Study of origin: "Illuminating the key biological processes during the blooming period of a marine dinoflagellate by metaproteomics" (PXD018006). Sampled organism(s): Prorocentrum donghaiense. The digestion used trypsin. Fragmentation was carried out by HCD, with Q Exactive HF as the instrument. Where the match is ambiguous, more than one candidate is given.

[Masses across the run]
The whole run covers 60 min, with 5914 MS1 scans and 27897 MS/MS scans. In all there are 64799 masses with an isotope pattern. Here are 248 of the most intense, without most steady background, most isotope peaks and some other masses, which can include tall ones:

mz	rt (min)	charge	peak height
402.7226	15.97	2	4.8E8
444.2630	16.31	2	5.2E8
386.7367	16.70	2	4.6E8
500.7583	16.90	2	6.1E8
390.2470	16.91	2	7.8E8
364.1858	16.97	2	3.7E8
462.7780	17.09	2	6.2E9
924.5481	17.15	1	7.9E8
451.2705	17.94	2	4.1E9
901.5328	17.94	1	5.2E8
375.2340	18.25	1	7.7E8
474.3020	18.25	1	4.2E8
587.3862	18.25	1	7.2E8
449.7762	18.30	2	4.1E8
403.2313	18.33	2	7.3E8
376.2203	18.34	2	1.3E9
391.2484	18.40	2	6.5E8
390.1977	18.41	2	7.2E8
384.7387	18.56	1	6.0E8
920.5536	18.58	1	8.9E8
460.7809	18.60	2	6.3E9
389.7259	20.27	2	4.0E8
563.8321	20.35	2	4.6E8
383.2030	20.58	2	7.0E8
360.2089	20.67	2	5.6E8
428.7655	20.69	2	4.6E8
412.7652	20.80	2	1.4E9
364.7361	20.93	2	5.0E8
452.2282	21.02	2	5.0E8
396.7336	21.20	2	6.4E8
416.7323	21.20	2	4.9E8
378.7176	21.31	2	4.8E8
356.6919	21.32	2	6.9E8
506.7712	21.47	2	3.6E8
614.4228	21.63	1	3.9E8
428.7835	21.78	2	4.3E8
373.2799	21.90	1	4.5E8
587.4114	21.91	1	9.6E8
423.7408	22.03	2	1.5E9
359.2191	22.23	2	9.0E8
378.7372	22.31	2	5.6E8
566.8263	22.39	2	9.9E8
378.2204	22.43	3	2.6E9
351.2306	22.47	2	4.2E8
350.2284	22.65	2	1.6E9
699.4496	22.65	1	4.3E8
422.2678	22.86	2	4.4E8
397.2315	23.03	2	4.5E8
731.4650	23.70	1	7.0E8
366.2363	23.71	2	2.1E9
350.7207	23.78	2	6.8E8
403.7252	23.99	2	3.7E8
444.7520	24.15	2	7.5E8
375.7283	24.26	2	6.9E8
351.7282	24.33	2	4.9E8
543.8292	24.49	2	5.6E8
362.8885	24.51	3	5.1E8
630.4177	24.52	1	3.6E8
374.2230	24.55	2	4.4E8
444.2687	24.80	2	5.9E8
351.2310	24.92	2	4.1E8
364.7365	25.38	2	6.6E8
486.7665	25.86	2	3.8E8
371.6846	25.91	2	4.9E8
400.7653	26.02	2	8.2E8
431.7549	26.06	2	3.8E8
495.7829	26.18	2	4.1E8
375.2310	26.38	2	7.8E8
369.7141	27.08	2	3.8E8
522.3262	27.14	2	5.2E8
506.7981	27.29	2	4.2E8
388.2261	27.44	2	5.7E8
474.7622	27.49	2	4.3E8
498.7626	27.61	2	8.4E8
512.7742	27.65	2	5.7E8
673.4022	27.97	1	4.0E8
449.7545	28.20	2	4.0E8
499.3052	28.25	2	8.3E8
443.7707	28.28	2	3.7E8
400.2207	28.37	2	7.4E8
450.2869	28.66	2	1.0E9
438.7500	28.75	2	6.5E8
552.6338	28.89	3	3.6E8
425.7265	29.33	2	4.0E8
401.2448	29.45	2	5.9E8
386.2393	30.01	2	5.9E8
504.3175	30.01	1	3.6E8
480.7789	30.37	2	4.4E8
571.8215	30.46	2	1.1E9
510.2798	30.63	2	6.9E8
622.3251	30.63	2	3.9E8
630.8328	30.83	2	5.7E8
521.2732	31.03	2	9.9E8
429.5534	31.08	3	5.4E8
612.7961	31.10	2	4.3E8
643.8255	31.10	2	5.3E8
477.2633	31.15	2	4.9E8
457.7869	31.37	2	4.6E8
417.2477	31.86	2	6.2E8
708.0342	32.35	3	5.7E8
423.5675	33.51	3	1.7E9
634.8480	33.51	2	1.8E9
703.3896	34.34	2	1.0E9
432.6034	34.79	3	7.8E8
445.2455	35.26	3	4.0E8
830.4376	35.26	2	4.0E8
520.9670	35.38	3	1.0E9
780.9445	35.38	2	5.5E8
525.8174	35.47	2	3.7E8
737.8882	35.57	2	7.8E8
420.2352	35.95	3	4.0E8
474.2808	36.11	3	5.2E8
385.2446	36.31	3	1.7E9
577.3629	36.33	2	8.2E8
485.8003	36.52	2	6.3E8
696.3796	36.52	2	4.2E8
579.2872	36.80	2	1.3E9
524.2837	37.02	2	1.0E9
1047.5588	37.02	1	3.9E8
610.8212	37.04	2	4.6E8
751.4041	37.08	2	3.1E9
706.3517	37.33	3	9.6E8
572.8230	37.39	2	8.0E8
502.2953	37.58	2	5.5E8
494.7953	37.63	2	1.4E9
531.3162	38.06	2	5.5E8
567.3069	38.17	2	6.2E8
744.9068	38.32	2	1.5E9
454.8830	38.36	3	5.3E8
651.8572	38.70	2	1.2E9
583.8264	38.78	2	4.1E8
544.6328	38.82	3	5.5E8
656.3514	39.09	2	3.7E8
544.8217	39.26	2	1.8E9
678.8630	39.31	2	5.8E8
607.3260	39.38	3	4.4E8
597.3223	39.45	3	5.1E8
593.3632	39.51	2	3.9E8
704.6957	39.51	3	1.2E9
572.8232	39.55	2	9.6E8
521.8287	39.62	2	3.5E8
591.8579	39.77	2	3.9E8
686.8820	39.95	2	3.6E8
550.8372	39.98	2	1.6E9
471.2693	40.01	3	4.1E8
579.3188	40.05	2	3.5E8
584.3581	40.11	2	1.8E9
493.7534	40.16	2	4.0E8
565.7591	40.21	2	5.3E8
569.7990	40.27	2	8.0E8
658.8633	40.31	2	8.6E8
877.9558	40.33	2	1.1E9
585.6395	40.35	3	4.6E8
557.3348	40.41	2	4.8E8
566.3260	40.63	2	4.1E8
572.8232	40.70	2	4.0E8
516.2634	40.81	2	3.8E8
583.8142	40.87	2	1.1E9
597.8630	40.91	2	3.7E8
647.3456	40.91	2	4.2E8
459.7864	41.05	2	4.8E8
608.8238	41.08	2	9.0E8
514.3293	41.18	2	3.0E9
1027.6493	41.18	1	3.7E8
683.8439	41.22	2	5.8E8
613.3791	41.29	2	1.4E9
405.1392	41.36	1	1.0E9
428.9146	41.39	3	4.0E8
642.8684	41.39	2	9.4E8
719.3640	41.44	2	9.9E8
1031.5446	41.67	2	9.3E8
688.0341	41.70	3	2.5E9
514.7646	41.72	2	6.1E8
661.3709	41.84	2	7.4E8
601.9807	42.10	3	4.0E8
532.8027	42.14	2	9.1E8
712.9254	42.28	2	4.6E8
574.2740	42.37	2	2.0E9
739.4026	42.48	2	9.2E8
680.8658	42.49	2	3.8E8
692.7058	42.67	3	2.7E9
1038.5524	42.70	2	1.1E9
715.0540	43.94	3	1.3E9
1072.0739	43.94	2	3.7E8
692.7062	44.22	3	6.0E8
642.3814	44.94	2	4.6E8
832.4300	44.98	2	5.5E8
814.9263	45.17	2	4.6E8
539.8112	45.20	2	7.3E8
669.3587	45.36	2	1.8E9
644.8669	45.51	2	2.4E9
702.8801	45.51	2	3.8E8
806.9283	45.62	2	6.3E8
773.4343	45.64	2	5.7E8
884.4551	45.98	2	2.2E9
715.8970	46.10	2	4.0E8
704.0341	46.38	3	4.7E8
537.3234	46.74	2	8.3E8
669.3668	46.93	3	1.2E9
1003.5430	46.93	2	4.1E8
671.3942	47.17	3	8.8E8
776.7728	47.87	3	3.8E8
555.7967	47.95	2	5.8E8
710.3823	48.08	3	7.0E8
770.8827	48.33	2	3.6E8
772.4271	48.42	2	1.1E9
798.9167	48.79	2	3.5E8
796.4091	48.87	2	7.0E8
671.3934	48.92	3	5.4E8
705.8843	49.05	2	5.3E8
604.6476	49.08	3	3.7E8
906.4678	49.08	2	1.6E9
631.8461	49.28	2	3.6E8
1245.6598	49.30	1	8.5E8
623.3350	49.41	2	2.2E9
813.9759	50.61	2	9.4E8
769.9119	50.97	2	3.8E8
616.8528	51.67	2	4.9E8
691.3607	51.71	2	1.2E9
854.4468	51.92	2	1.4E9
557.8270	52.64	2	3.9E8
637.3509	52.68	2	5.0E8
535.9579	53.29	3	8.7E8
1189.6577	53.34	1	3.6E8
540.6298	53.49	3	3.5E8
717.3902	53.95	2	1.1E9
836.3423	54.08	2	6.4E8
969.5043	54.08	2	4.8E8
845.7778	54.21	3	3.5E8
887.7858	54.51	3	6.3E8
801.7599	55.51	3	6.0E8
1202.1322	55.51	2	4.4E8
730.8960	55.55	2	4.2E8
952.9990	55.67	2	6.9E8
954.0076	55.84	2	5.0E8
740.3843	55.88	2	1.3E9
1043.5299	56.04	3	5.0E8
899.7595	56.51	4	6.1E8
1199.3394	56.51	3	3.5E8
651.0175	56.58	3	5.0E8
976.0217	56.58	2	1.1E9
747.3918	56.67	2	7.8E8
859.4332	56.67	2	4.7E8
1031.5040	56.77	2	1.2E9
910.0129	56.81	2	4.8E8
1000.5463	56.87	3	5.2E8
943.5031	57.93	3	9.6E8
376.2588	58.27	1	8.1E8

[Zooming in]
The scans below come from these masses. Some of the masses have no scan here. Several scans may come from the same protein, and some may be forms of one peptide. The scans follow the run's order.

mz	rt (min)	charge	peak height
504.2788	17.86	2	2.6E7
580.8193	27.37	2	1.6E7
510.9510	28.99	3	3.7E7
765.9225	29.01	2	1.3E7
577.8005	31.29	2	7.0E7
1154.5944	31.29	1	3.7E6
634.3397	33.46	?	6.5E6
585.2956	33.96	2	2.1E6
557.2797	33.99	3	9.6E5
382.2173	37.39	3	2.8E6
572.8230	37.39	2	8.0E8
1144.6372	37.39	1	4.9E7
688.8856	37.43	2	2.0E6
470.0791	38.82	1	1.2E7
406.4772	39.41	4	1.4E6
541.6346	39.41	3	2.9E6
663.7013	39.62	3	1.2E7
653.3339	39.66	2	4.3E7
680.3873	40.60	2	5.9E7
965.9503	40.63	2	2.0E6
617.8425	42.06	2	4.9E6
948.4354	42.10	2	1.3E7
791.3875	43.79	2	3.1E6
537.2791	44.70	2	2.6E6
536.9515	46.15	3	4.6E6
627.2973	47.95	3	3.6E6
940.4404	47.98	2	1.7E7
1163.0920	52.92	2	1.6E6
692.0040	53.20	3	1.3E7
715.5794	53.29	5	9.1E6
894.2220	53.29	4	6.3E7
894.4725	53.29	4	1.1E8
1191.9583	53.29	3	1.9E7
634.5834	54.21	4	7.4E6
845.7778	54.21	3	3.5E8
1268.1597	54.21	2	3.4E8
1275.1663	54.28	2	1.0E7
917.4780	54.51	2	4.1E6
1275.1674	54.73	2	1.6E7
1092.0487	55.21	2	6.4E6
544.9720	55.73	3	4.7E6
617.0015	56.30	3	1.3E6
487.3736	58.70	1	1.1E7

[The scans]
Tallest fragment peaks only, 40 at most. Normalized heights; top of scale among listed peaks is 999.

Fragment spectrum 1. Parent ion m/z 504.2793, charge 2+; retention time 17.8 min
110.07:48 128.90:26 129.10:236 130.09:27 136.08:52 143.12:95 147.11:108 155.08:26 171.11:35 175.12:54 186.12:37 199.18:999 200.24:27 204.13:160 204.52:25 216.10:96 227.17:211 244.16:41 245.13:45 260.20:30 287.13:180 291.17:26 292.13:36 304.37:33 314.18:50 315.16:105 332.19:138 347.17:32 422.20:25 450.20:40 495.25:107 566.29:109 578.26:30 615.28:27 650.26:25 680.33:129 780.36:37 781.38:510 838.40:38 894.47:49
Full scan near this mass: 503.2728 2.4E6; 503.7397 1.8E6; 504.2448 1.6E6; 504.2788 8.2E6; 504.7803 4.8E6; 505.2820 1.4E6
ID: IITNAYQGK (confidence 0.99)
Peak annotations: 147.11 = y1; 204.13 = y2; 332.19 = y3; 495.25 = y4; 566.29 = y5; 680.33 = y6; 781.38 = y7; 894.47 = y8; 227.17 = b2; 129.10 = y1-H2O; 130.09 = y1-NH3; 186.12 = y2-H2O; 314.18 = y3-H2O; 315.16 = y3-NH3; 199.18 = a2; 216.10 = internal-TN; 287.13 = internal-TNA; 292.13 = internal-YQ; 450.20 = internal-TNAY; 136.08 = imm(Y)

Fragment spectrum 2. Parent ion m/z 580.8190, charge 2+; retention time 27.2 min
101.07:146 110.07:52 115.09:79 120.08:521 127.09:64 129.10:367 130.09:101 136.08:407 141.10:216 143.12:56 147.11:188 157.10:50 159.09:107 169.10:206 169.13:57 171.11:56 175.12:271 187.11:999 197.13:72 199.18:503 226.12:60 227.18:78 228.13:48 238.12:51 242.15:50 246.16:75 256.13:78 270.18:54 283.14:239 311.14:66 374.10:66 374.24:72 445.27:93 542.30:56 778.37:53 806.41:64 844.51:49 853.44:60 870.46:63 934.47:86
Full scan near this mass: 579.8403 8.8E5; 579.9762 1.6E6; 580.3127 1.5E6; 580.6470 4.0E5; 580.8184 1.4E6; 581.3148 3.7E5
ID: LIQDM[Oxidation]VANLK (confidence 0.99)
Peak annotations: 147.11 = y1; 374.24 = y3; 445.27 = y4; 806.41 = y7; 227.18 = b2; 129.10 = y1-H2O; 130.09 = y1-NH3; 870.46 = y8-CH4SO; 199.18 = a2; 101.07 = imm(Q)

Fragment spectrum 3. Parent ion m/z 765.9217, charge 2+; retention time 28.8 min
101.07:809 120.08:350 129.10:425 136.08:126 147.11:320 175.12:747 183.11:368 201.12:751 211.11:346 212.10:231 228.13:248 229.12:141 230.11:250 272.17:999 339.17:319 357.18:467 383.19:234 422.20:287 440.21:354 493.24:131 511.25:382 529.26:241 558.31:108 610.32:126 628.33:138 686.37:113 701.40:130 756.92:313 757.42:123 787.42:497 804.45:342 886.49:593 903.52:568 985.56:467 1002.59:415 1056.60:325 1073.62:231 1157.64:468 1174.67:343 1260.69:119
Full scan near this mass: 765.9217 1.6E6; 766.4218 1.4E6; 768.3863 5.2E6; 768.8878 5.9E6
ID: EVQTAVVTQFRPR (confidence 0.99)
Peak annotations: 175.12 = y1; 272.17 = y2; 804.45 = y6; 903.52 = y7; 1002.59 = y8; 1073.62 = y9; 1174.67 = y10; 701.40 = y12^2; 229.12 = b2; 357.18 = b3; 529.26 = b5; 628.33 = b6; 558.31 = y4-NH3; 686.37 = y5-NH3; 787.42 = y6-NH3; 886.49 = y7-NH3; 985.56 = y8-NH3; 1056.60 = y9-NH3; 1157.64 = y10-NH3; 211.11 = b2-H2O; 339.17 = b3-H2O; 440.21 = b4-H2O; 511.25 = b5-H2O; 610.32 = b6-H2O; 201.12 = a2; 756.92 = prec-H2O^2; 757.42 = prec-NH3^2; 212.10 = internal-QT-H2O; 228.13 = internal-VQ; 230.11 = internal-QT; 101.07 = imm(Q); 120.08 = imm(F)

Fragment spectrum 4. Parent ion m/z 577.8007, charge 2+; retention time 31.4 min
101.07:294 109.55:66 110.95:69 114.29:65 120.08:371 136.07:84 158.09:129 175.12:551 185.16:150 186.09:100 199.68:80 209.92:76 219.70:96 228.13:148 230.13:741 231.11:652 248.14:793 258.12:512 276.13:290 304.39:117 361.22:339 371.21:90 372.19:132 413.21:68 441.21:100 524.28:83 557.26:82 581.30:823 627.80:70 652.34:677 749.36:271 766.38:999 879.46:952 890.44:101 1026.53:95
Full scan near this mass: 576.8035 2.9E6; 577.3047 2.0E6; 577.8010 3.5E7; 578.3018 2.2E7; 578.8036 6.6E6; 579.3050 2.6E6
ID: QFLNAGYSVR (confidence 0.99)
Peak annotations: 175.12 = y1; 361.22 = y3; 524.28 = y4; 581.30 = y5; 652.34 = y6; 766.38 = y7; 879.46 = y8; 1026.53 = y9; 276.13 = b2; 158.09 = y1-NH3; 749.36 = y7-NH3; 258.12 = b2-H2O; 371.21 = b3-H2O; 372.19 = b3-NH3; 557.26 = b5-NH3; 101.07 = a1; 248.14 = a2; 186.09 = internal-NA; 228.13 = internal-LN; 120.08 = imm(F); 136.07 = imm(Y)

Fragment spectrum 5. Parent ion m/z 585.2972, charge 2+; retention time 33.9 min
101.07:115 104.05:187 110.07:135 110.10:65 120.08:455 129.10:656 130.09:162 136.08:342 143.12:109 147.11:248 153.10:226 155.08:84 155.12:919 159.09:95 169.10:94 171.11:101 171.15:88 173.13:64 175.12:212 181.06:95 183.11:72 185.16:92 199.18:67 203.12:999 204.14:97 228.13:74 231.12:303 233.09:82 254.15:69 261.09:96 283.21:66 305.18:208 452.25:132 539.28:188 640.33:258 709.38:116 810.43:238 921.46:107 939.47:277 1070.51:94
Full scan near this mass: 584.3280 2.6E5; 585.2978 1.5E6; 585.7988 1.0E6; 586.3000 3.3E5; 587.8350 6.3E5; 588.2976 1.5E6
ID: VMEGITSFTGK (confidence 0.99)
Peak annotations: 147.11 = y1; 204.14 = y2; 305.18 = y3; 452.25 = y4; 539.28 = y5; 640.33 = y6; 810.43 = y8; 939.47 = y9; 1070.51 = y10; 231.12 = b2; 129.10 = y1-H2O; 130.09 = y1-NH3; 921.46 = y9-H2O; 203.12 = a2; 143.12 = internal-GI-CO; 171.11 = internal-GI; 233.09 = internal-ME-CO; 261.09 = internal-ME; 104.05 = imm(M); 120.08 = imm(F)

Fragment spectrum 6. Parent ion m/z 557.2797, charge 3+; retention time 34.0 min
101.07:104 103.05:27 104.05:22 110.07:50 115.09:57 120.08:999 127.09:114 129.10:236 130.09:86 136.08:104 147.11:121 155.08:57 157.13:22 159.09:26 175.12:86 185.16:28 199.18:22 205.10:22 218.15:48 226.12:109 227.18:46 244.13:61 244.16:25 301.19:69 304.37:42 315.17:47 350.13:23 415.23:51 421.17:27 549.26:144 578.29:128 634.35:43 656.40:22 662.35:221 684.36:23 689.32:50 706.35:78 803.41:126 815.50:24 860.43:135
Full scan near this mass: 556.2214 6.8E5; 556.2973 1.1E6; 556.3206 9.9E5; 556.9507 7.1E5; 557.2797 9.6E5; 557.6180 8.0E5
ID: KDYAAIFGPQYNGPK selected as M+1 (confidence 0.90)
Peak annotations: 147.11 = y1; 244.16 = y2; 301.19 = y3; 415.23 = y4; 578.29 = y5; 706.35 = y6; 803.41 = y7; 860.43 = y8; 244.13 = b2; 549.26 = b5; 662.35 = b6; 129.10 = y1-H2O; 130.09 = y1-NH3; 689.32 = y6-NH3; 226.12 = b2-H2O; 634.35 = a6; 127.09 = internal-GP-CO; 155.08 = internal-GP; 205.10 = internal-FG; 350.13 = internal-DYA; 421.17 = internal-DYAA; 101.07 = imm(Q); 120.08 = imm(F); 136.08 = imm(Y)

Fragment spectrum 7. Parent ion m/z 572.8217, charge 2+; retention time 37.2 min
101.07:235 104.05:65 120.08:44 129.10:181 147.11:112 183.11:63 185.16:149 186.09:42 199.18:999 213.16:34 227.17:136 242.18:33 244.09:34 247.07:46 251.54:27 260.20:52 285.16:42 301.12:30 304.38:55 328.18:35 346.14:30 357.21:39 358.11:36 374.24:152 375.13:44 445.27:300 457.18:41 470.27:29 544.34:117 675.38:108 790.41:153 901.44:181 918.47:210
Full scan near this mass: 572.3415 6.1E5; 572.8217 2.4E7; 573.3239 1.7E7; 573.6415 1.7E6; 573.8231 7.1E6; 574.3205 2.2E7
Relative to scan 2, this peptide measures about 15.99 Da lighter. The peaks in common include scan 2's b2, y1, y3 and y4. Shifted by that mass: that scan's y7 to 790.41.
ID: LIQDMVANLK (confidence 0.99)
Peak annotations: 147.11 = y1; 260.20 = y2; 374.24 = y3; 445.27 = y4; 544.34 = y5; 675.38 = y6; 790.41 = y7; 918.47 = y8; 227.17 = b2; 129.10 = y1-H2O; 242.18 = y2-H2O; 357.21 = y3-NH3; 901.44 = y8-NH3; 199.18 = a2; 186.09 = internal-AN; 244.09 = internal-QD; 247.07 = internal-DM; 285.16 = internal-VAN; 346.14 = internal-DMV; 375.13 = internal-QDM; 101.07 = imm(Q); 104.05 = imm(M)

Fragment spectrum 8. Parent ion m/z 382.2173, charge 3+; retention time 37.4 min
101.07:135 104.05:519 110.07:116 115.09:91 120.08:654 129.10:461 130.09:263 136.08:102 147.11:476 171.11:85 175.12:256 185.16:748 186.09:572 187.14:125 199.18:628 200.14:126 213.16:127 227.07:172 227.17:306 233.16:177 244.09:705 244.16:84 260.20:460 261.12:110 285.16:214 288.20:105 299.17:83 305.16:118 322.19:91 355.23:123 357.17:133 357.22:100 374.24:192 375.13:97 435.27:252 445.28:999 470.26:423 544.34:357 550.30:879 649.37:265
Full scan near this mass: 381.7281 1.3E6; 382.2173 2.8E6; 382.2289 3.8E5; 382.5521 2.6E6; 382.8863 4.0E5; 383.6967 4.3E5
The same neutral mass as scan 7, at another charge and at about the same time. The peaks in common include that scan's b2, y1, y2, y3, y4 and y5.
ID: LIQDMVANLK (confidence 0.99)
Peak annotations: 147.11 = y1; 260.20 = y2; 374.24 = y3; 445.28 = y4; 544.34 = y5; 227.17 = b2; 355.23 = b3; 470.26 = b4; 129.10 = y1-H2O; 130.09 = y1-NH3; 199.18 = a2; 171.11 = internal-VA; 186.09 = internal-AN; 244.09 = internal-QD; 299.17 = internal-ANL; 375.13 = internal-QDM; 101.07 = imm(Q); 104.05 = imm(M)

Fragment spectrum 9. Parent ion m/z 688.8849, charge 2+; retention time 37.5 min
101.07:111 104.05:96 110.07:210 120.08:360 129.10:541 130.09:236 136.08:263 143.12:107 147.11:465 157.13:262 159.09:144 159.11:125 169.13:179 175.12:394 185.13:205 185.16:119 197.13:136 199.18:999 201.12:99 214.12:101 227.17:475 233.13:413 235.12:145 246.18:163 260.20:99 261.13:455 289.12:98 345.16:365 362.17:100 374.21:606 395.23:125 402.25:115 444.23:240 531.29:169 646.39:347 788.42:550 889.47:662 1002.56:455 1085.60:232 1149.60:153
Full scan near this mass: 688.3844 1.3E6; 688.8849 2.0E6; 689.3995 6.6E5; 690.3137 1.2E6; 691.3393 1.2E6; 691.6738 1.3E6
ID: LIM[Oxidation]LTTGVENIR selected as M+1 (confidence 0.99)
Peak annotations: 175.12 = y1; 531.29 = y4; 788.42 = y7; 889.47 = y8; 1002.56 = y9; 227.17 = b2; 374.21 = b3; 1085.60 = y10-CH4SO; 199.18 = a2; 233.13 = internal-IM[Oxidation]-CO; 261.13 = internal-IM[Oxidation]; 362.17 = internal-M[Oxidation]LT; 104.05 = imm(M)

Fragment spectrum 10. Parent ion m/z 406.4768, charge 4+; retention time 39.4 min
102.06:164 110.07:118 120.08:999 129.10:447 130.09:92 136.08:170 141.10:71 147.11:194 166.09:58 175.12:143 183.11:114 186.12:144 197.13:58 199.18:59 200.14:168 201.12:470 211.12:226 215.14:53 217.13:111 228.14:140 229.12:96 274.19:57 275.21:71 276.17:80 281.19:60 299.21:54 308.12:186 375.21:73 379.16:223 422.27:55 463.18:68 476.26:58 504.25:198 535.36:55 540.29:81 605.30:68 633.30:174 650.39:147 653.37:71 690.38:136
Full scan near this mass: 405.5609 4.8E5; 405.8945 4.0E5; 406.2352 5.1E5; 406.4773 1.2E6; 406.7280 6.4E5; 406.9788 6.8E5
ID: ARFEELNLDLFKK (confidence 0.99)
Peak annotations: 147.11 = y1; 275.21 = y2; 422.27 = y3; 535.36 = y4; 650.39 = y5; 228.14 = b2; 375.21 = b3; 504.25 = b4; 633.30 = b5; 129.10 = y1-H2O; 130.09 = y1-NH3; 211.12 = b2-NH3; 476.26 = a4; 605.30 = a5; 201.12 = internal-LD-CO; 229.12 = internal-LD; 276.17 = internal-FK; 102.06 = imm(E); 120.08 = imm(F)

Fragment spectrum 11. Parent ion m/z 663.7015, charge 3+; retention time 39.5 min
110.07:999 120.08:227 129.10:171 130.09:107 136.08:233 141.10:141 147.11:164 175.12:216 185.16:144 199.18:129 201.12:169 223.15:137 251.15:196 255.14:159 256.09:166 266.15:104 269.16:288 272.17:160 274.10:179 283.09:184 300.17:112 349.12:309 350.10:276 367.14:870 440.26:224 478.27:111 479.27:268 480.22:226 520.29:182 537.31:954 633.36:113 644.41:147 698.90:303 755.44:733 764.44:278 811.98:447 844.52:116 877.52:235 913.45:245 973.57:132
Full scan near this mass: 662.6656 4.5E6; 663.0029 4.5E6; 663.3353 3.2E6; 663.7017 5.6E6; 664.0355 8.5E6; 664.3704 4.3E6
ID: DNHILGKFE[Methyl]LTGIPPAPR (confidence 0.20); alternatively DNHILGK[Methyl]FELTGIPPAPR (confidence 0.15)
Same sequence; the site is what is uncertain.
Peak annotations for the first candidate: 175.12 = y1; 272.17 = y2; 440.26 = y4; 537.31 = y5; 269.16 = y5^2; 698.90 = y13^2; 755.44 = y14^2; 811.98 = y15^2; 367.14 = b3; 480.22 = b4; 255.14 = y2-NH3; 520.29 = y5-NH3; 349.12 = b3-H2O; 223.15 = internal-HI-CO; 251.15 = internal-HI; 266.15 = internal-PPA; 110.07 = imm(H); 120.08 = imm(F)

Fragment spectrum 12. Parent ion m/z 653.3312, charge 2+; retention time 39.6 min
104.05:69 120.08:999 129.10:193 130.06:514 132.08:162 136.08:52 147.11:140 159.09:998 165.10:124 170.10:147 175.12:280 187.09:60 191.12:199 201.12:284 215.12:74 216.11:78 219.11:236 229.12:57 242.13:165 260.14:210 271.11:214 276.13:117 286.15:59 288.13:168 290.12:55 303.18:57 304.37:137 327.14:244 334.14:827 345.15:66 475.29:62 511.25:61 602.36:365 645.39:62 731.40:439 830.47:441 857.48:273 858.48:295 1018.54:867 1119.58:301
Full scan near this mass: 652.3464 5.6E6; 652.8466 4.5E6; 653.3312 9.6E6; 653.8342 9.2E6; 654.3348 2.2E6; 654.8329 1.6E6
ID: WTGMVESLVQR (confidence 0.99)
Peak annotations: 175.12 = y1; 303.18 = y2; 602.36 = y5; 731.40 = y6; 830.47 = y7; 1018.54 = y9; 1119.58 = y10; 288.13 = b2; 345.15 = b3; 286.15 = y2-NH3; 327.14 = b3-H2O; 260.14 = a2; 201.12 = internal-SL; 229.12 = internal-VE; 290.12 = internal-TGM; 104.05 = imm(M); 159.09 = imm(W)

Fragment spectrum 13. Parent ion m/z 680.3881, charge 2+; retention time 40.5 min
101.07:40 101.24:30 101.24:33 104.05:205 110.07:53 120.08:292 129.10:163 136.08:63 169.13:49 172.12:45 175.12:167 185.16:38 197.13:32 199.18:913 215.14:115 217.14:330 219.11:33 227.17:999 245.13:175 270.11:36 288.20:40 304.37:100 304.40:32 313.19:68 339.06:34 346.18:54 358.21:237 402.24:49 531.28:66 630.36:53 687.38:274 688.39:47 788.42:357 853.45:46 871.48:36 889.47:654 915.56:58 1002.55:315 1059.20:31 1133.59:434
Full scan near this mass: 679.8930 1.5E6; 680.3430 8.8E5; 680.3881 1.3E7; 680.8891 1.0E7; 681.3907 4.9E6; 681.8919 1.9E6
ID: LIMLTTGVENIR (confidence 0.99)
Peak annotations: 175.12 = y1; 288.20 = y2; 402.24 = y3; 531.28 = y4; 630.36 = y5; 687.38 = y6; 788.42 = y7; 889.47 = y8; 1002.55 = y9; 1133.59 = y10; 227.17 = b2; 358.21 = b3; 199.18 = a2; 197.13 = internal-LT-H2O; 215.14 = internal-LT; 217.14 = internal-IM-CO; 245.13 = internal-IM; 346.18 = internal-MLT; 104.05 = imm(M)

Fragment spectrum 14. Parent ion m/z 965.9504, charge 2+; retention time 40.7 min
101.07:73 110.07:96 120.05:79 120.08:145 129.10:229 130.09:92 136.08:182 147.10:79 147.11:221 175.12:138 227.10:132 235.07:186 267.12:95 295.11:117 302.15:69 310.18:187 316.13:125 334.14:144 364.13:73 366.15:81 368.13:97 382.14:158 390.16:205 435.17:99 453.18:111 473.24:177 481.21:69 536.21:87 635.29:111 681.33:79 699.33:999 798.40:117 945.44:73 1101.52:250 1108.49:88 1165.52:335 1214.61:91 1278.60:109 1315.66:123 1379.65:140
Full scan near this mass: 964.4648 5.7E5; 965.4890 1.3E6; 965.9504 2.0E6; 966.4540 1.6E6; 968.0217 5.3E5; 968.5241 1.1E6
ID: VSM[Oxidation]FATIGYM[Oxidation]VPEYYK (confidence 0.99)
Peak annotations: 147.11 = y1; 310.18 = y2; 473.24 = y3; 699.33 = y5; 798.40 = y6; 945.44 = y7; 1108.49 = y8; 1165.52 = y9; 1278.60 = y10; 1379.65 = y11; 334.14 = b3; 481.21 = b4; 129.10 = y1-H2O; 130.09 = y1-NH3; 681.33 = y5-H2O; 1101.52 = y9-CH4SO; 1214.61 = y10-CH4SO; 1315.66 = y11-CH4SO; 316.13 = b3-H2O; 635.29 = b6-H2O; 227.10 = internal-PE; 235.07 = internal-SM[Oxidation]; 267.12 = internal-M[Oxidation]F-CO; 295.11 = internal-M[Oxidation]F; 364.13 = internal-SM[Oxidation]F-H2O; 366.15 = internal-M[Oxidation]FA; 368.13 = internal-GYM[Oxidation]; 382.14 = internal-SM[Oxidation]F; 390.16 = internal-PEY; 453.18 = internal-SM[Oxidation]FA; 120.08 = imm(F); 136.08 = imm(Y)

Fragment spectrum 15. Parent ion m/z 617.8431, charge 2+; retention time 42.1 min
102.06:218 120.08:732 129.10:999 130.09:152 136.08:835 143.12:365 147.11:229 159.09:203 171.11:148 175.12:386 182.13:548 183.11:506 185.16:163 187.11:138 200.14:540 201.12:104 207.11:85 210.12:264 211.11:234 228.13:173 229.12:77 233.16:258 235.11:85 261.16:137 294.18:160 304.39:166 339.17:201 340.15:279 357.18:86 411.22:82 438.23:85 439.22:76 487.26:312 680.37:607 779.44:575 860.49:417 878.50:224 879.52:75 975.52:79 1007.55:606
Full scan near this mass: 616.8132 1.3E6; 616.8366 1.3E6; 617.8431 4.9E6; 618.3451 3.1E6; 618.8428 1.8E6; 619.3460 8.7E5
ID: QVEVVSALFSR (confidence 0.99)
Peak annotations: 175.12 = y1; 680.37 = y6; 779.44 = y7; 878.50 = y8; 1007.55 = y9; 228.13 = b2; 357.18 = b3; 860.49 = y8-H2O; 210.12 = b2-H2O; 211.11 = b2-NH3; 339.17 = b3-H2O; 340.15 = b3-NH3; 438.23 = b4-H2O; 439.22 = b4-NH3; 200.14 = a2; 187.11 = internal-VS; 201.12 = internal-VE-CO; 207.11 = internal-FS-CO; 229.12 = internal-VE; 233.16 = internal-LF-CO; 235.11 = internal-FS; 261.16 = internal-LF; 102.06 = imm(E); 120.08 = imm(F)

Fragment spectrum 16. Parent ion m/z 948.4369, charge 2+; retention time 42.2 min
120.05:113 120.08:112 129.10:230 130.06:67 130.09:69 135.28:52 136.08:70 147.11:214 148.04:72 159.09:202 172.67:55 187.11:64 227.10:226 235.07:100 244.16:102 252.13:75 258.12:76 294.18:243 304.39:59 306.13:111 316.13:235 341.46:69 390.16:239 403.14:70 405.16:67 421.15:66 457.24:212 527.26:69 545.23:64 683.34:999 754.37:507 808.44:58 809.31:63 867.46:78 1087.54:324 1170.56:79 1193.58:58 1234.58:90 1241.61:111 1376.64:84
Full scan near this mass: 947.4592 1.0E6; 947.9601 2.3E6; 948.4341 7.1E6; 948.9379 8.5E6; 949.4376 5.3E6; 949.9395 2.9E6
ID: VSM[Oxidation]WAAM[Oxidation]GYIAPEYFK (confidence 0.99)
Peak annotations: 147.11 = y1; 294.18 = y2; 457.24 = y3; 683.34 = y5; 754.37 = y6; 867.46 = y7; 1087.54 = y9; 1234.58 = y10; 1376.64 = y12; 187.11 = b2; 129.10 = y1-H2O; 130.09 = y1-NH3; 1241.61 = y11-CH4SO; 316.13 = b3-H2O; 227.10 = internal-PE; 235.07 = internal-SM[Oxidation]; 258.12 = internal-WA; 390.16 = internal-PEY; 405.16 = internal-M[Oxidation]WA; 120.08 = imm(F); 136.08 = imm(Y); 159.09 = imm(W)

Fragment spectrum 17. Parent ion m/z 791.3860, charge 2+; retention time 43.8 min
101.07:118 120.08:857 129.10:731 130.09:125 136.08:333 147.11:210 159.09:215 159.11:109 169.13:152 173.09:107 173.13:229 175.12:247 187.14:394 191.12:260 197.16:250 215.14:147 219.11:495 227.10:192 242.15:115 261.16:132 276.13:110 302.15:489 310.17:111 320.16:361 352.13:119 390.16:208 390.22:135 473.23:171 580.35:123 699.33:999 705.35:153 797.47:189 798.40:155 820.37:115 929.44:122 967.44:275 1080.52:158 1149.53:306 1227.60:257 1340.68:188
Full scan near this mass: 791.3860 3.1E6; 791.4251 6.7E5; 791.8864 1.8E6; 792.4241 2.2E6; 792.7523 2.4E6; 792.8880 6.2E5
Against scan 14, the neutral mass is about 349.13 Da lighter. The peaks in common include that scan's y1, y2, y3, y5 and y6.
ID: FATIGYMVPEYYK (confidence 0.99)
Peak annotations: 147.11 = y1; 310.17 = y2; 473.23 = y3; 699.33 = y5; 798.40 = y6; 929.44 = y7; 1149.53 = y9; 219.11 = b2; 320.16 = b3; 129.10 = y1-H2O; 130.09 = y1-NH3; 302.15 = b3-H2O; 191.12 = a2; 173.09 = internal-AT; 187.14 = internal-TI-CO; 215.14 = internal-TI; 227.10 = internal-PE; 352.13 = internal-GYM; 120.08 = imm(F); 136.08 = imm(Y)

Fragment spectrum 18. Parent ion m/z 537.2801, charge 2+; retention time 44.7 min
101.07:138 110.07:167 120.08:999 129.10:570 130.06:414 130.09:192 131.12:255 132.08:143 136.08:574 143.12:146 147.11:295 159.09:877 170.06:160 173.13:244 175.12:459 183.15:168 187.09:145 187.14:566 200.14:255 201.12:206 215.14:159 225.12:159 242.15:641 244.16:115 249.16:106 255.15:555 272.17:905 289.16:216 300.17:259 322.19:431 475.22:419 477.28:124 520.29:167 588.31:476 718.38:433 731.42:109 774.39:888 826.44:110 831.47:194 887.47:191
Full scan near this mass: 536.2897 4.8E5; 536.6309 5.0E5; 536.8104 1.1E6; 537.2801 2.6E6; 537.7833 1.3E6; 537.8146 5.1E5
ID: WLWLGENR (confidence 0.50); alternatively WIWLGENR (confidence 0.50)
These differ only by I and L, which have the same mass.
Peak annotations for the first candidate: 175.12 = y1; 289.16 = y2; 475.22 = y4; 588.31 = y5; 774.39 = y6; 887.47 = y7; 300.17 = b2; 272.17 = a2; 159.09 = imm(W)

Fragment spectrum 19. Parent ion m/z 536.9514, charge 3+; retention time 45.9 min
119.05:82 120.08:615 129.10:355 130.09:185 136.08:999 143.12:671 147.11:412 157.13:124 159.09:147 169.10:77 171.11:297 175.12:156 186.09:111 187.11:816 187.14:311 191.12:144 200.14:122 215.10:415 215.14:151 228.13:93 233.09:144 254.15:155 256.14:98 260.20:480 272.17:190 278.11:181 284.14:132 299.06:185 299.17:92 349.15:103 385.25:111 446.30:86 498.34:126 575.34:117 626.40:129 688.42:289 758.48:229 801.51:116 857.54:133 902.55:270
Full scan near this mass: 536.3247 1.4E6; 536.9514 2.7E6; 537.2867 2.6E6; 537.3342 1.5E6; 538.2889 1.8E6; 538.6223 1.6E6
ID: YNALPWKDFVDIK (confidence 0.90)
Peak annotations: 147.11 = y1; 260.20 = y2; 278.11 = b2; 349.15 = b3; 129.10 = y1-H2O; 130.09 = y1-NH3; 299.17 = internal-NAL; 120.08 = imm(F); 136.08 = imm(Y); 159.09 = imm(W)

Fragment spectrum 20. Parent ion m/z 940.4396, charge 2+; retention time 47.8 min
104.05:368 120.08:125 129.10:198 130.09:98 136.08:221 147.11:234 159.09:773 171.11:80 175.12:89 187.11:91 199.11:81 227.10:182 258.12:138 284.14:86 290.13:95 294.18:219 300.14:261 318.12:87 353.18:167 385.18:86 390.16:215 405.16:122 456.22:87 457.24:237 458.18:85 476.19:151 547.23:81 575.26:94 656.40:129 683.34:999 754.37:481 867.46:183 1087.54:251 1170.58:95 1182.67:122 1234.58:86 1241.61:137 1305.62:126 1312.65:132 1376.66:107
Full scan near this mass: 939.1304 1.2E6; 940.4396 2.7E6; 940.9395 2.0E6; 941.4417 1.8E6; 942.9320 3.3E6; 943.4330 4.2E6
Compared with scan 16, this peptide measures about 15.99 Da lighter. Recurring here: that scan's y2, y3, y5, y6, y7, y9, y10 and y12.
ID: VSMWAAM[Oxidation]GYIAPEYFK (confidence 0.99)
Peak annotations: 147.11 = y1; 294.18 = y2; 457.24 = y3; 683.34 = y5; 754.37 = y6; 867.46 = y7; 1087.54 = y9; 1234.58 = y10; 1305.62 = y11; 1376.66 = y12; 187.11 = b2; 575.26 = b5; 129.10 = y1-H2O; 130.09 = y1-NH3; 1170.58 = y10-CH4SO; 1241.61 = y11-CH4SO; 1312.65 = y12-CH4SO; 300.14 = b3-H2O; 199.11 = internal-PE-CO; 227.10 = internal-PE; 258.12 = internal-WA; 290.13 = internal-MW-CO; 318.12 = internal-MW; 390.16 = internal-PEY; 405.16 = internal-SMW; 104.05 = imm(M); 120.08 = imm(F); 136.08 = imm(Y); 159.09 = imm(W)

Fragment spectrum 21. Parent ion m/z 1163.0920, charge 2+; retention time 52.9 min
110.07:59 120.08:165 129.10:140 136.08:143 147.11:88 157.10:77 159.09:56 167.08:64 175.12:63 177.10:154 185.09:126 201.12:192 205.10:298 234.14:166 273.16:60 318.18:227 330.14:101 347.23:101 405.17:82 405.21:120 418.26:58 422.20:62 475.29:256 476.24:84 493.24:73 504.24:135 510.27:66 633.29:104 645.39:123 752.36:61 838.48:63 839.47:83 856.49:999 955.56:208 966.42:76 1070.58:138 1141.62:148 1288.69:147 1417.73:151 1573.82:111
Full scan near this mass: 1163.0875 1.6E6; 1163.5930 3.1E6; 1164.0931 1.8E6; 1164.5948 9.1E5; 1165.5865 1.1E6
ID: GFLSPSYGVEFADVPNGLGALSK (confidence 0.99)
Peak annotations: 147.11 = y1; 234.14 = y2; 347.23 = y3; 418.26 = y4; 475.29 = y5; 645.39 = y7; 856.49 = y9; 955.56 = y10; 1070.58 = y11; 1141.62 = y12; 1288.69 = y13; 1417.73 = y14; 1573.82 = y16; 205.10 = b2; 318.18 = b3; 405.21 = b4; 752.36 = b7; 129.10 = y1-H2O; 838.48 = y9-H2O; 839.47 = y9-NH3; 177.10 = a2; 157.10 = internal-GV; 167.08 = internal-SP-H2O; 185.09 = internal-SP; 201.12 = internal-LS; 504.24 = internal-PSYGV; 510.27 = internal-PNGLGA; 633.29 = internal-PSYGVE; 120.08 = imm(F); 136.08 = imm(Y)

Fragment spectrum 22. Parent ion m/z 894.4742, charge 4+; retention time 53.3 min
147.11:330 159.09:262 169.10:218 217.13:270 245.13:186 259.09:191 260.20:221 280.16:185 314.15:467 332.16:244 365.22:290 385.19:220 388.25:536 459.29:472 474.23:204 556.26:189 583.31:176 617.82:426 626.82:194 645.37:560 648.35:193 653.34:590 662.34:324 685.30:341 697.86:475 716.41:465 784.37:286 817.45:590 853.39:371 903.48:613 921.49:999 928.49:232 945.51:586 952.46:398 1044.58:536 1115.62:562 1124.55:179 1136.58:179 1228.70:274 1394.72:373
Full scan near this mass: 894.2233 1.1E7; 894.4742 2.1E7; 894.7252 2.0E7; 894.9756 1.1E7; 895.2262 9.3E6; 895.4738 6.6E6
ID: IFLHHSSVPFSAAPAPVTEEEVIAVQTAWAGAIK selected as M+1 (confidence 0.99)
Peak annotations: 147.11 = y1; 260.20 = y2; 388.25 = y4; 459.29 = y5; 645.37 = y6; 716.41 = y7; 817.45 = y8; 945.51 = y9; 1044.58 = y10; 1115.62 = y11; 1228.70 = y12; 648.35 = b5; 921.49 = b8; 583.31 = b10^2; 626.82 = b11^2; 662.34 = b12^2; 1394.72 = b13; 697.86 = b13^2; 928.49 = y9-NH3; 903.48 = b8-H2O; 617.82 = b11-H2O^2; 653.34 = b12-H2O^2; 169.10 = internal-AP; 217.13 = internal-PF-CO; 245.13 = internal-PF; 259.09 = internal-EE; 314.15 = internal-PFS-H2O; 332.16 = internal-PFS; 365.22 = internal-PAPV; 474.23 = internal-PFSAA; 556.26 = internal-PVTEE; 685.30 = internal-PVTEEE; 159.09 = imm(W)

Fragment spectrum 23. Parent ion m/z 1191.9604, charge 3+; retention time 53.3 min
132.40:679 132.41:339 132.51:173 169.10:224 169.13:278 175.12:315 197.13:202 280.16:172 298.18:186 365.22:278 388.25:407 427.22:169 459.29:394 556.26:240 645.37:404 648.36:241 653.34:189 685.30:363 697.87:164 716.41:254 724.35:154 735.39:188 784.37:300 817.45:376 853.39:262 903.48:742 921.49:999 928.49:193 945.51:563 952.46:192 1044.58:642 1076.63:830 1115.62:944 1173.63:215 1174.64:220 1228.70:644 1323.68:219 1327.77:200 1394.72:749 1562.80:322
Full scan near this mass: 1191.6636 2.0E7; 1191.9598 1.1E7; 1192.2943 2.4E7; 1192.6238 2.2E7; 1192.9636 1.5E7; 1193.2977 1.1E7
ID: IFLHHSSVPFSAAPAPVTEEEVIAVQTAWAGAIK (confidence 0.90)
Peak annotations: 388.25 = y4; 459.29 = y5; 645.37 = y6; 716.41 = y7; 817.45 = y8; 945.51 = y9; 1044.58 = y10; 1115.62 = y11; 1228.70 = y12; 1327.77 = y13; 648.36 = b5; 735.39 = b6; 921.49 = b8; 1323.68 = b12; 1394.72 = b13; 697.87 = b13^2; 1562.80 = b15; 928.49 = y9-NH3; 903.48 = b8-H2O; 653.34 = b12-H2O^2; 169.10 = internal-AP; 169.13 = internal-VP-CO; 197.13 = internal-VP; 280.16 = internal-PVT-H2O; 298.18 = internal-PVT; 365.22 = internal-PAPV; 427.22 = internal-PVTE; 556.26 = internal-PVTEE; 685.30 = internal-PVTEEE

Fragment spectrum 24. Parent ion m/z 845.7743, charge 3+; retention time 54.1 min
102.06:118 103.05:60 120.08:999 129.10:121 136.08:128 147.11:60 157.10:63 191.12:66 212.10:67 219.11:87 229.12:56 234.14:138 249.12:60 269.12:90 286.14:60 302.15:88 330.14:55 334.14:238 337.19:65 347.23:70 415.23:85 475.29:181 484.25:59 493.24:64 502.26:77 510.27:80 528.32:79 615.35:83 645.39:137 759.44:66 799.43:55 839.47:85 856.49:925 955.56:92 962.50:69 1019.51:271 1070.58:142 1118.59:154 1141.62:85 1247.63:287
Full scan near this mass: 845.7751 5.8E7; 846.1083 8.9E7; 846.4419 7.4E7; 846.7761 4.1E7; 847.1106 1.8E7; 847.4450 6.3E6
Compared with scan 21, the neutral mass is about 210.13 Da heavier. Shared peaks include that scan's y2, y3, y5, y7, y9, y10, y11 and y12. Moved by the same mass: that scan's b2 to 415.23 (b4 here), b3 to 528.32 (b5 here), b4 to 615.35 (b6 here), b7 to 962.50 (b9 here).
ID: LPGFLSPSYGVEFADVPNGLGALSK (confidence 0.99)
Peak annotations: 147.11 = y1; 234.14 = y2; 347.23 = y3; 475.29 = y5; 645.39 = y7; 759.44 = y8; 856.49 = y9; 955.56 = y10; 1070.58 = y11; 1141.62 = y12; 415.23 = b4; 528.32 = b5; 615.35 = b6; 799.43 = b8; 962.50 = b9; 1019.51 = b10; 1118.59 = b11; 1247.63 = b12; 129.10 = y1-H2O; 157.10 = internal-GV; 191.12 = internal-FA-CO; 212.10 = internal-PN; 219.11 = internal-FA; 229.12 = internal-VE; 269.12 = internal-PNG; 286.14 = internal-GVE; 302.15 = internal-PGF; 334.14 = internal-FAD; 502.26 = internal-PGFLS; 510.27 = internal-PNGLGA; 102.06 = imm(E); 120.08 = imm(F); 136.08 = imm(Y)

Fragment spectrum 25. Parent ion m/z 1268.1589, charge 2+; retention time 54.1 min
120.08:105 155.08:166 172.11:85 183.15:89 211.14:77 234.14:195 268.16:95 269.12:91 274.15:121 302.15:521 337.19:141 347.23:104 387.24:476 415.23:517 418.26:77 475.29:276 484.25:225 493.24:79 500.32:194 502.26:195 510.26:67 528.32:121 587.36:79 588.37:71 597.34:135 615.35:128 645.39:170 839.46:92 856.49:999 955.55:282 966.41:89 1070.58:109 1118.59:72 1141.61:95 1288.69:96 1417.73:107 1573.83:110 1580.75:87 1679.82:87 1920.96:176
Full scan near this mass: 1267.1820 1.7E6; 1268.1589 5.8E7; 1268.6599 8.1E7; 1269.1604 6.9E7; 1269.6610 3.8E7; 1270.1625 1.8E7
Same neutral mass as scan 24, in a different charge state and at about the same time. The peaks in common include that scan's y2, y3, y5, y7, y9, y10, y11 and y12.
ID: LPGFLSPSYGVEFADVPNGLGALSK (confidence 0.99)
Peak annotations: 234.14 = y2; 347.23 = y3; 418.26 = y4; 475.29 = y5; 588.37 = y6; 645.39 = y7; 856.49 = y9; 955.55 = y10; 1070.58 = y11; 1141.61 = y12; 1288.69 = y13; 1417.73 = y14; 1573.83 = y16; 1920.96 = y19; 211.14 = b2; 268.16 = b3; 415.23 = b4; 528.32 = b5; 615.35 = b6; 1118.59 = b11; 1580.75 = b15; 1679.82 = b16; 839.46 = y9-NH3; 597.34 = b6-H2O; 183.15 = a2; 387.24 = a4; 500.32 = a5; 587.36 = a6; 155.08 = internal-PG; 269.12 = internal-PNG; 302.15 = internal-PGF; 502.26 = internal-PGFLS; 510.26 = internal-PNGLGA; 120.08 = imm(F)

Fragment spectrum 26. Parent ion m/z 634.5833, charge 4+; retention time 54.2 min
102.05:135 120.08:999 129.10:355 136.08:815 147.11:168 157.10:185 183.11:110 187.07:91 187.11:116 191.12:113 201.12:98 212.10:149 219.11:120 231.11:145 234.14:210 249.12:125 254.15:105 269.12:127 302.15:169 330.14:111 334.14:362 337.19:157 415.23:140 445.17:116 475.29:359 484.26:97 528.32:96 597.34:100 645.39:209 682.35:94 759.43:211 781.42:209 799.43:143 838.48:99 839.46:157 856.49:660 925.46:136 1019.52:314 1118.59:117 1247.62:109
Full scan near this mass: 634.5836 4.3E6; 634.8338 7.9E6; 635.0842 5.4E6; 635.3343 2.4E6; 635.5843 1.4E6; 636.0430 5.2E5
The same neutral mass as scan 25, at another charge and at about the same time. Shared peaks include scan 25's b4, b5, b11, y2, y5, y7 and y9.
ID: LPGFLSPSYGVEFADVPNGLGALSK (confidence 0.99)
Peak annotations: 147.11 = y1; 234.14 = y2; 475.29 = y5; 645.39 = y7; 759.43 = y8; 856.49 = y9; 415.23 = b4; 528.32 = b5; 799.43 = b8; 1019.52 = b10; 1118.59 = b11; 1247.62 = b12; 129.10 = y1-H2O; 201.12 = y4-NH3^2; 838.48 = y9-H2O; 839.46 = y9-NH3; 597.34 = b6-H2O; 781.42 = b8-H2O; 157.10 = internal-GV; 187.07 = internal-AD; 191.12 = internal-FA-CO; 212.10 = internal-PN; 219.11 = internal-FA; 269.12 = internal-PNG; 302.15 = internal-PGF; 334.14 = internal-FAD; 102.05 = imm(E); 120.08 = imm(F); 136.08 = imm(Y)

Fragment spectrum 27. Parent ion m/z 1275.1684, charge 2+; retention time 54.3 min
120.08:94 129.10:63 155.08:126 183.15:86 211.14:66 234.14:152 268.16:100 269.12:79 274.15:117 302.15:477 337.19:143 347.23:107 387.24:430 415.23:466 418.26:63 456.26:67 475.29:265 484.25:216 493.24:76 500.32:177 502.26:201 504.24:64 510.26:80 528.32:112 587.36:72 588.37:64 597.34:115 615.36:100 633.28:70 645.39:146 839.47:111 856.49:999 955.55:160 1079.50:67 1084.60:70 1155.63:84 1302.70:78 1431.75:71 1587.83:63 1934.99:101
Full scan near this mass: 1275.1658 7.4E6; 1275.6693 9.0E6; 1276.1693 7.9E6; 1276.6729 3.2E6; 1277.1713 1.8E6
ID: unidentified

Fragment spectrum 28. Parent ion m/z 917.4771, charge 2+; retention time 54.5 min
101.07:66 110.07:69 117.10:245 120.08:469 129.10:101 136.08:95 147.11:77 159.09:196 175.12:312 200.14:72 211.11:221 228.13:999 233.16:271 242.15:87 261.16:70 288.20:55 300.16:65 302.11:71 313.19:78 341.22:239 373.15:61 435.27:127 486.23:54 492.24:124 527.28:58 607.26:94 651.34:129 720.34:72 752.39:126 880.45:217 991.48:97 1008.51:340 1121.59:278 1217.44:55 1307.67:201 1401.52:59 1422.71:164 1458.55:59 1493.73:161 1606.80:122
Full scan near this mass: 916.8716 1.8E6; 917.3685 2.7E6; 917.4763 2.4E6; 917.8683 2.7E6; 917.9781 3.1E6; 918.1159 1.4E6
ID: VQLADWLQQTSEFIR (confidence 0.99)
Peak annotations: 175.12 = y1; 288.20 = y2; 435.27 = y3; 651.34 = y5; 752.39 = y6; 880.45 = y7; 1008.51 = y8; 1121.59 = y9; 1307.67 = y10; 1422.71 = y11; 1493.73 = y12; 1606.80 = y13; 228.13 = b2; 341.22 = b3; 527.28 = b5; 991.48 = y8-NH3; 211.11 = b2-NH3; 200.14 = a2; 233.16 = internal-FI-CO; 242.15 = internal-QL; 261.16 = internal-FI; 300.16 = internal-LAD; 302.11 = internal-DW; 313.19 = internal-QLA; 373.15 = internal-ADW; 486.23 = internal-LADW; 101.07 = imm(Q); 120.08 = imm(F); 159.09 = imm(W)

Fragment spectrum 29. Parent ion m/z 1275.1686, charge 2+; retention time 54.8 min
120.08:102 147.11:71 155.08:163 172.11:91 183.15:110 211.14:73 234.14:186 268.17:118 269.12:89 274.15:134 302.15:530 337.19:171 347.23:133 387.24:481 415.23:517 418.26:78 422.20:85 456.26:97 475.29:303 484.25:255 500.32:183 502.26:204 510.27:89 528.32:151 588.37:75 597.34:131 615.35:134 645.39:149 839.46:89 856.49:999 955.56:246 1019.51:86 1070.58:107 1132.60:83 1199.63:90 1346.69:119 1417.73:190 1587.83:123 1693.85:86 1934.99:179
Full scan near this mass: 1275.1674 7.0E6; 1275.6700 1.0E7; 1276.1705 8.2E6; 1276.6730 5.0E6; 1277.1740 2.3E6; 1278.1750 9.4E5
ID: no confident match

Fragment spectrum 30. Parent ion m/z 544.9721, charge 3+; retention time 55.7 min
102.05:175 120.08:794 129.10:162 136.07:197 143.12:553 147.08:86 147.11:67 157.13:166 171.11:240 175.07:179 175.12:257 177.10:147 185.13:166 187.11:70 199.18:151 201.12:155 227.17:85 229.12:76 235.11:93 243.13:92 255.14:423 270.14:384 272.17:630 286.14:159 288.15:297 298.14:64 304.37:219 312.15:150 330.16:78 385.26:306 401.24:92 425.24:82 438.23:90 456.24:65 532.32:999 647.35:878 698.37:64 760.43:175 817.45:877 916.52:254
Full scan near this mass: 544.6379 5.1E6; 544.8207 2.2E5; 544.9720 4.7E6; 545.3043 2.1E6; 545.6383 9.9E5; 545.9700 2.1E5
ID: SSLIESVVGLDFLPR selected as M+1 (confidence 0.99)
Peak annotations: 175.12 = y1; 272.17 = y2; 385.26 = y3; 532.32 = y4; 647.35 = y5; 760.43 = y6; 817.45 = y7; 916.52 = y8; 175.07 = b2; 288.15 = b3; 401.24 = b4; 255.14 = y2-NH3; 270.14 = b3-H2O; 698.37 = b7-H2O; 147.08 = a2; 143.12 = internal-GL-CO; 171.11 = internal-GL; 187.11 = internal-SV; 199.18 = internal-LI-CO; 201.12 = internal-SL; 227.17 = internal-LI; 229.12 = internal-LD; 243.13 = internal-IE; 286.14 = internal-GLD; 312.15 = internal-IES-H2O; 330.16 = internal-IES; 102.05 = imm(E); 120.08 = imm(F)

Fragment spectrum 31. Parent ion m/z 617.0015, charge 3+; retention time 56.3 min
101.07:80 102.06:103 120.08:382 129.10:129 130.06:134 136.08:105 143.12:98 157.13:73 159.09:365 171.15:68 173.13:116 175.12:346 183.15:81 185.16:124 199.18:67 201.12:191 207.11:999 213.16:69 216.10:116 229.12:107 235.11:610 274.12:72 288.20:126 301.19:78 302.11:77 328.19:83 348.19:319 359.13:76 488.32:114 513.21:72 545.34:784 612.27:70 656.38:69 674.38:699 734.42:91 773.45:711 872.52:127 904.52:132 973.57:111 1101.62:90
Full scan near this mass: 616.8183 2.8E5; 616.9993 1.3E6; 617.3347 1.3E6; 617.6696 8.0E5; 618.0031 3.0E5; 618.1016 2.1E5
ID: SFLVDWGATVVEGSLLR (confidence 0.99)
Peak annotations: 175.12 = y1; 288.20 = y2; 488.32 = y4; 545.34 = y5; 674.38 = y6; 773.45 = y7; 872.52 = y8; 973.57 = y9; 1101.62 = y11; 235.11 = b2; 348.19 = b3; 656.38 = y6-H2O; 207.11 = a2; 173.13 = internal-TV-CO; 185.16 = internal-LV-CO; 201.12 = internal-TV; 213.16 = internal-LV; 229.12 = internal-VE; 274.12 = internal-DW-CO; 302.11 = internal-DW; 328.19 = internal-LVD; 359.13 = internal-DWG; 102.06 = imm(E); 120.08 = imm(F); 159.09 = imm(W)

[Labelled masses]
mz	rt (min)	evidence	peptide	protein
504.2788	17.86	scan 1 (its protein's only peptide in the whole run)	IITNAYQGK	At4g15545-like C-terminal domain-containing protein (A0ABN9RB12) (rests on one peptide)
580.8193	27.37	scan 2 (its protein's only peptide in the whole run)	LIQDM[Oxidation]VANLK	Uncharacterized protein (A0ABN9XJJ5) (rests on one peptide)
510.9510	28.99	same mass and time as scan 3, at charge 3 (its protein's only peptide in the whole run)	EVQTAVVTQFRPR	Uncharacterized protein (A0ABN9ST08) (rests on one peptide)
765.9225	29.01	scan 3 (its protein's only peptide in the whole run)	EVQTAVVTQFRPR	Uncharacterized protein (A0ABN9ST08) (rests on one peptide)
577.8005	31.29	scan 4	QFLNAGYSVR	NmrA-like domain-containing protein (A0ABN9WJZ2)
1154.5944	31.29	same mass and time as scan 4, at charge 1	QFLNAGYSVR	NmrA-like domain-containing protein (A0ABN9WJZ2)
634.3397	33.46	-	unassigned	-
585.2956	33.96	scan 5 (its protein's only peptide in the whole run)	VMEGITSFTGK	Uncharacterized protein (A0ABN9XFL0) (rests on one peptide)
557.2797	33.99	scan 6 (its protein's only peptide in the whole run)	KDYAAIFGPQYNGPK selected as M+1	50S ribosomal protein L17 (A0ABN9T9C5) (rests on one peptide)
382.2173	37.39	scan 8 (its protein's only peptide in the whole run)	LIQDMVANLK	Uncharacterized protein (A0ABN9XJJ5) (rests on one peptide)
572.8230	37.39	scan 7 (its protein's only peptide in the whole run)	LIQDMVANLK	Uncharacterized protein (A0ABN9XJJ5) (rests on one peptide)
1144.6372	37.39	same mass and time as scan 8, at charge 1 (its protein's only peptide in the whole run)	LIQDMVANLK	Uncharacterized protein (A0ABN9XJJ5) (rests on one peptide)
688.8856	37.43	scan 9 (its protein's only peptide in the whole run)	LIM[Oxidation]LTTGVENIR selected as M+1	Aminoacyl-tRNA synthetase class II (D/K/N) domain-containing protein (A0ABN9R0S3) (rests on one peptide)
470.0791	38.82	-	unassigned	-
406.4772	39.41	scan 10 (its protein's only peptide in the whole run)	ARFEELNLDLFKK	Uncharacterized protein (A0A7S2TCC2) (rests on one peptide)
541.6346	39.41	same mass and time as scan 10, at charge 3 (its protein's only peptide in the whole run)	ARFEELNLDLFKK	Uncharacterized protein (A0A7S2TCC2) (rests on one peptide)
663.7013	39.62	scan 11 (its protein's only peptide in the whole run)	DNHILGKFE[Methyl]LTGIPPAPR (only a guess)	Uncharacterized protein (A0A7S2TCC2), if the peptide is right (rests on one peptide)
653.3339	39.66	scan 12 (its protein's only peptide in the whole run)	WTGMVESLVQR	Phospholipase B-like (A0ABN9UMQ2) (rests on one peptide)
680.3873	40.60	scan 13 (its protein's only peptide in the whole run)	LIMLTTGVENIR	Aminoacyl-tRNA synthetase class II (D/K/N) domain-containing protein (A0ABN9R0S3) (rests on one peptide)
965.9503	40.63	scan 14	VSM[Oxidation]FATIGYM[Oxidation]VPEYYK	acpPC
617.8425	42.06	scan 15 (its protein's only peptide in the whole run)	QVEVVSALFSR	Protein CASP (A0ABN9VTK5) (rests on one peptide)
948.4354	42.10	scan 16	VSM[Oxidation]WAAM[Oxidation]GYIAPEYFK	acpPC
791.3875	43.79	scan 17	FATIGYMVPEYYK	acpPC
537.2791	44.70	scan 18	WLWLGENR (I or L uncertain)	HMG box domain-containing protein (A0ABN9R551)
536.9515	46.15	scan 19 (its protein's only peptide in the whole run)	YNALPWKDFVDIK	Uncharacterized protein (A0ABN9RPU2) (rests on one peptide)
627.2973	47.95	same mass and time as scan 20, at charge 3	VSMWAAM[Oxidation]GYIAPEYFK	acpPC
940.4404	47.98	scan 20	VSMWAAM[Oxidation]GYIAPEYFK	acpPC
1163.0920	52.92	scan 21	GFLSPSYGVEFADVPNGLGALSK	acpPC
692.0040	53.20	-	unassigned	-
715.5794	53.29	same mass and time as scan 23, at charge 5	IFLHHSSVPFSAAPAPVTEEEVIAVQTAWAGAIK	Phosphoribosyl-AMP cyclohydrolase (A0ABN9RNZ8)
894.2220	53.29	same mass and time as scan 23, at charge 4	IFLHHSSVPFSAAPAPVTEEEVIAVQTAWAGAIK	Phosphoribosyl-AMP cyclohydrolase (A0ABN9RNZ8)
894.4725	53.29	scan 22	IFLHHSSVPFSAAPAPVTEEEVIAVQTAWAGAIK selected as M+1	Phosphoribosyl-AMP cyclohydrolase (A0ABN9RNZ8)
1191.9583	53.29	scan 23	IFLHHSSVPFSAAPAPVTEEEVIAVQTAWAGAIK	Phosphoribosyl-AMP cyclohydrolase (A0ABN9RNZ8)
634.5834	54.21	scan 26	LPGFLSPSYGVEFADVPNGLGALSK	acpPC
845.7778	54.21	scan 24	LPGFLSPSYGVEFADVPNGLGALSK	acpPC
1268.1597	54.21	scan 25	LPGFLSPSYGVEFADVPNGLGALSK	acpPC
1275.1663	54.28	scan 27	unassigned	-
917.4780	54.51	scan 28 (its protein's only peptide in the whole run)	VQLADWLQQTSEFIR	Methyltransferase type 11 domain-containing protein (A0ABN9VY26) (rests on one peptide)
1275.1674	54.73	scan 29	unassigned	-
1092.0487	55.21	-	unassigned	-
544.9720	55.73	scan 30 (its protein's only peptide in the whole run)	SSLIESVVGLDFLPR selected as M+1	Dynamin-type G domain-containing protein (A0ABN9PYD6) (rests on one peptide)
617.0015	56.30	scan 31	SFLVDWGATVVEGSLLR	NmrA-like domain-containing protein (A0ABN9WJZ2)
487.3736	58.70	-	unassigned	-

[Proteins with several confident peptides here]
- Scans 4 and 31: 2 peptides of NmrA-like domain-containing protein (PCOR1329_LOCUS66937, A0ABN9WJZ2, Prorocentrum cordatum). These scans cover residues 161-170 and 182-198 of its 568 residues.
- Scans 14, 16, 17, 20, 21, 24, 25 and 26: 5 peptides of Chlorophyll a-chlorophyll c2-peridinin-protein (acpPC, A0A2U8YM03, Prorocentrum donghaiense). These scans cover residues 190-230 and 371-386 of its 498 residues.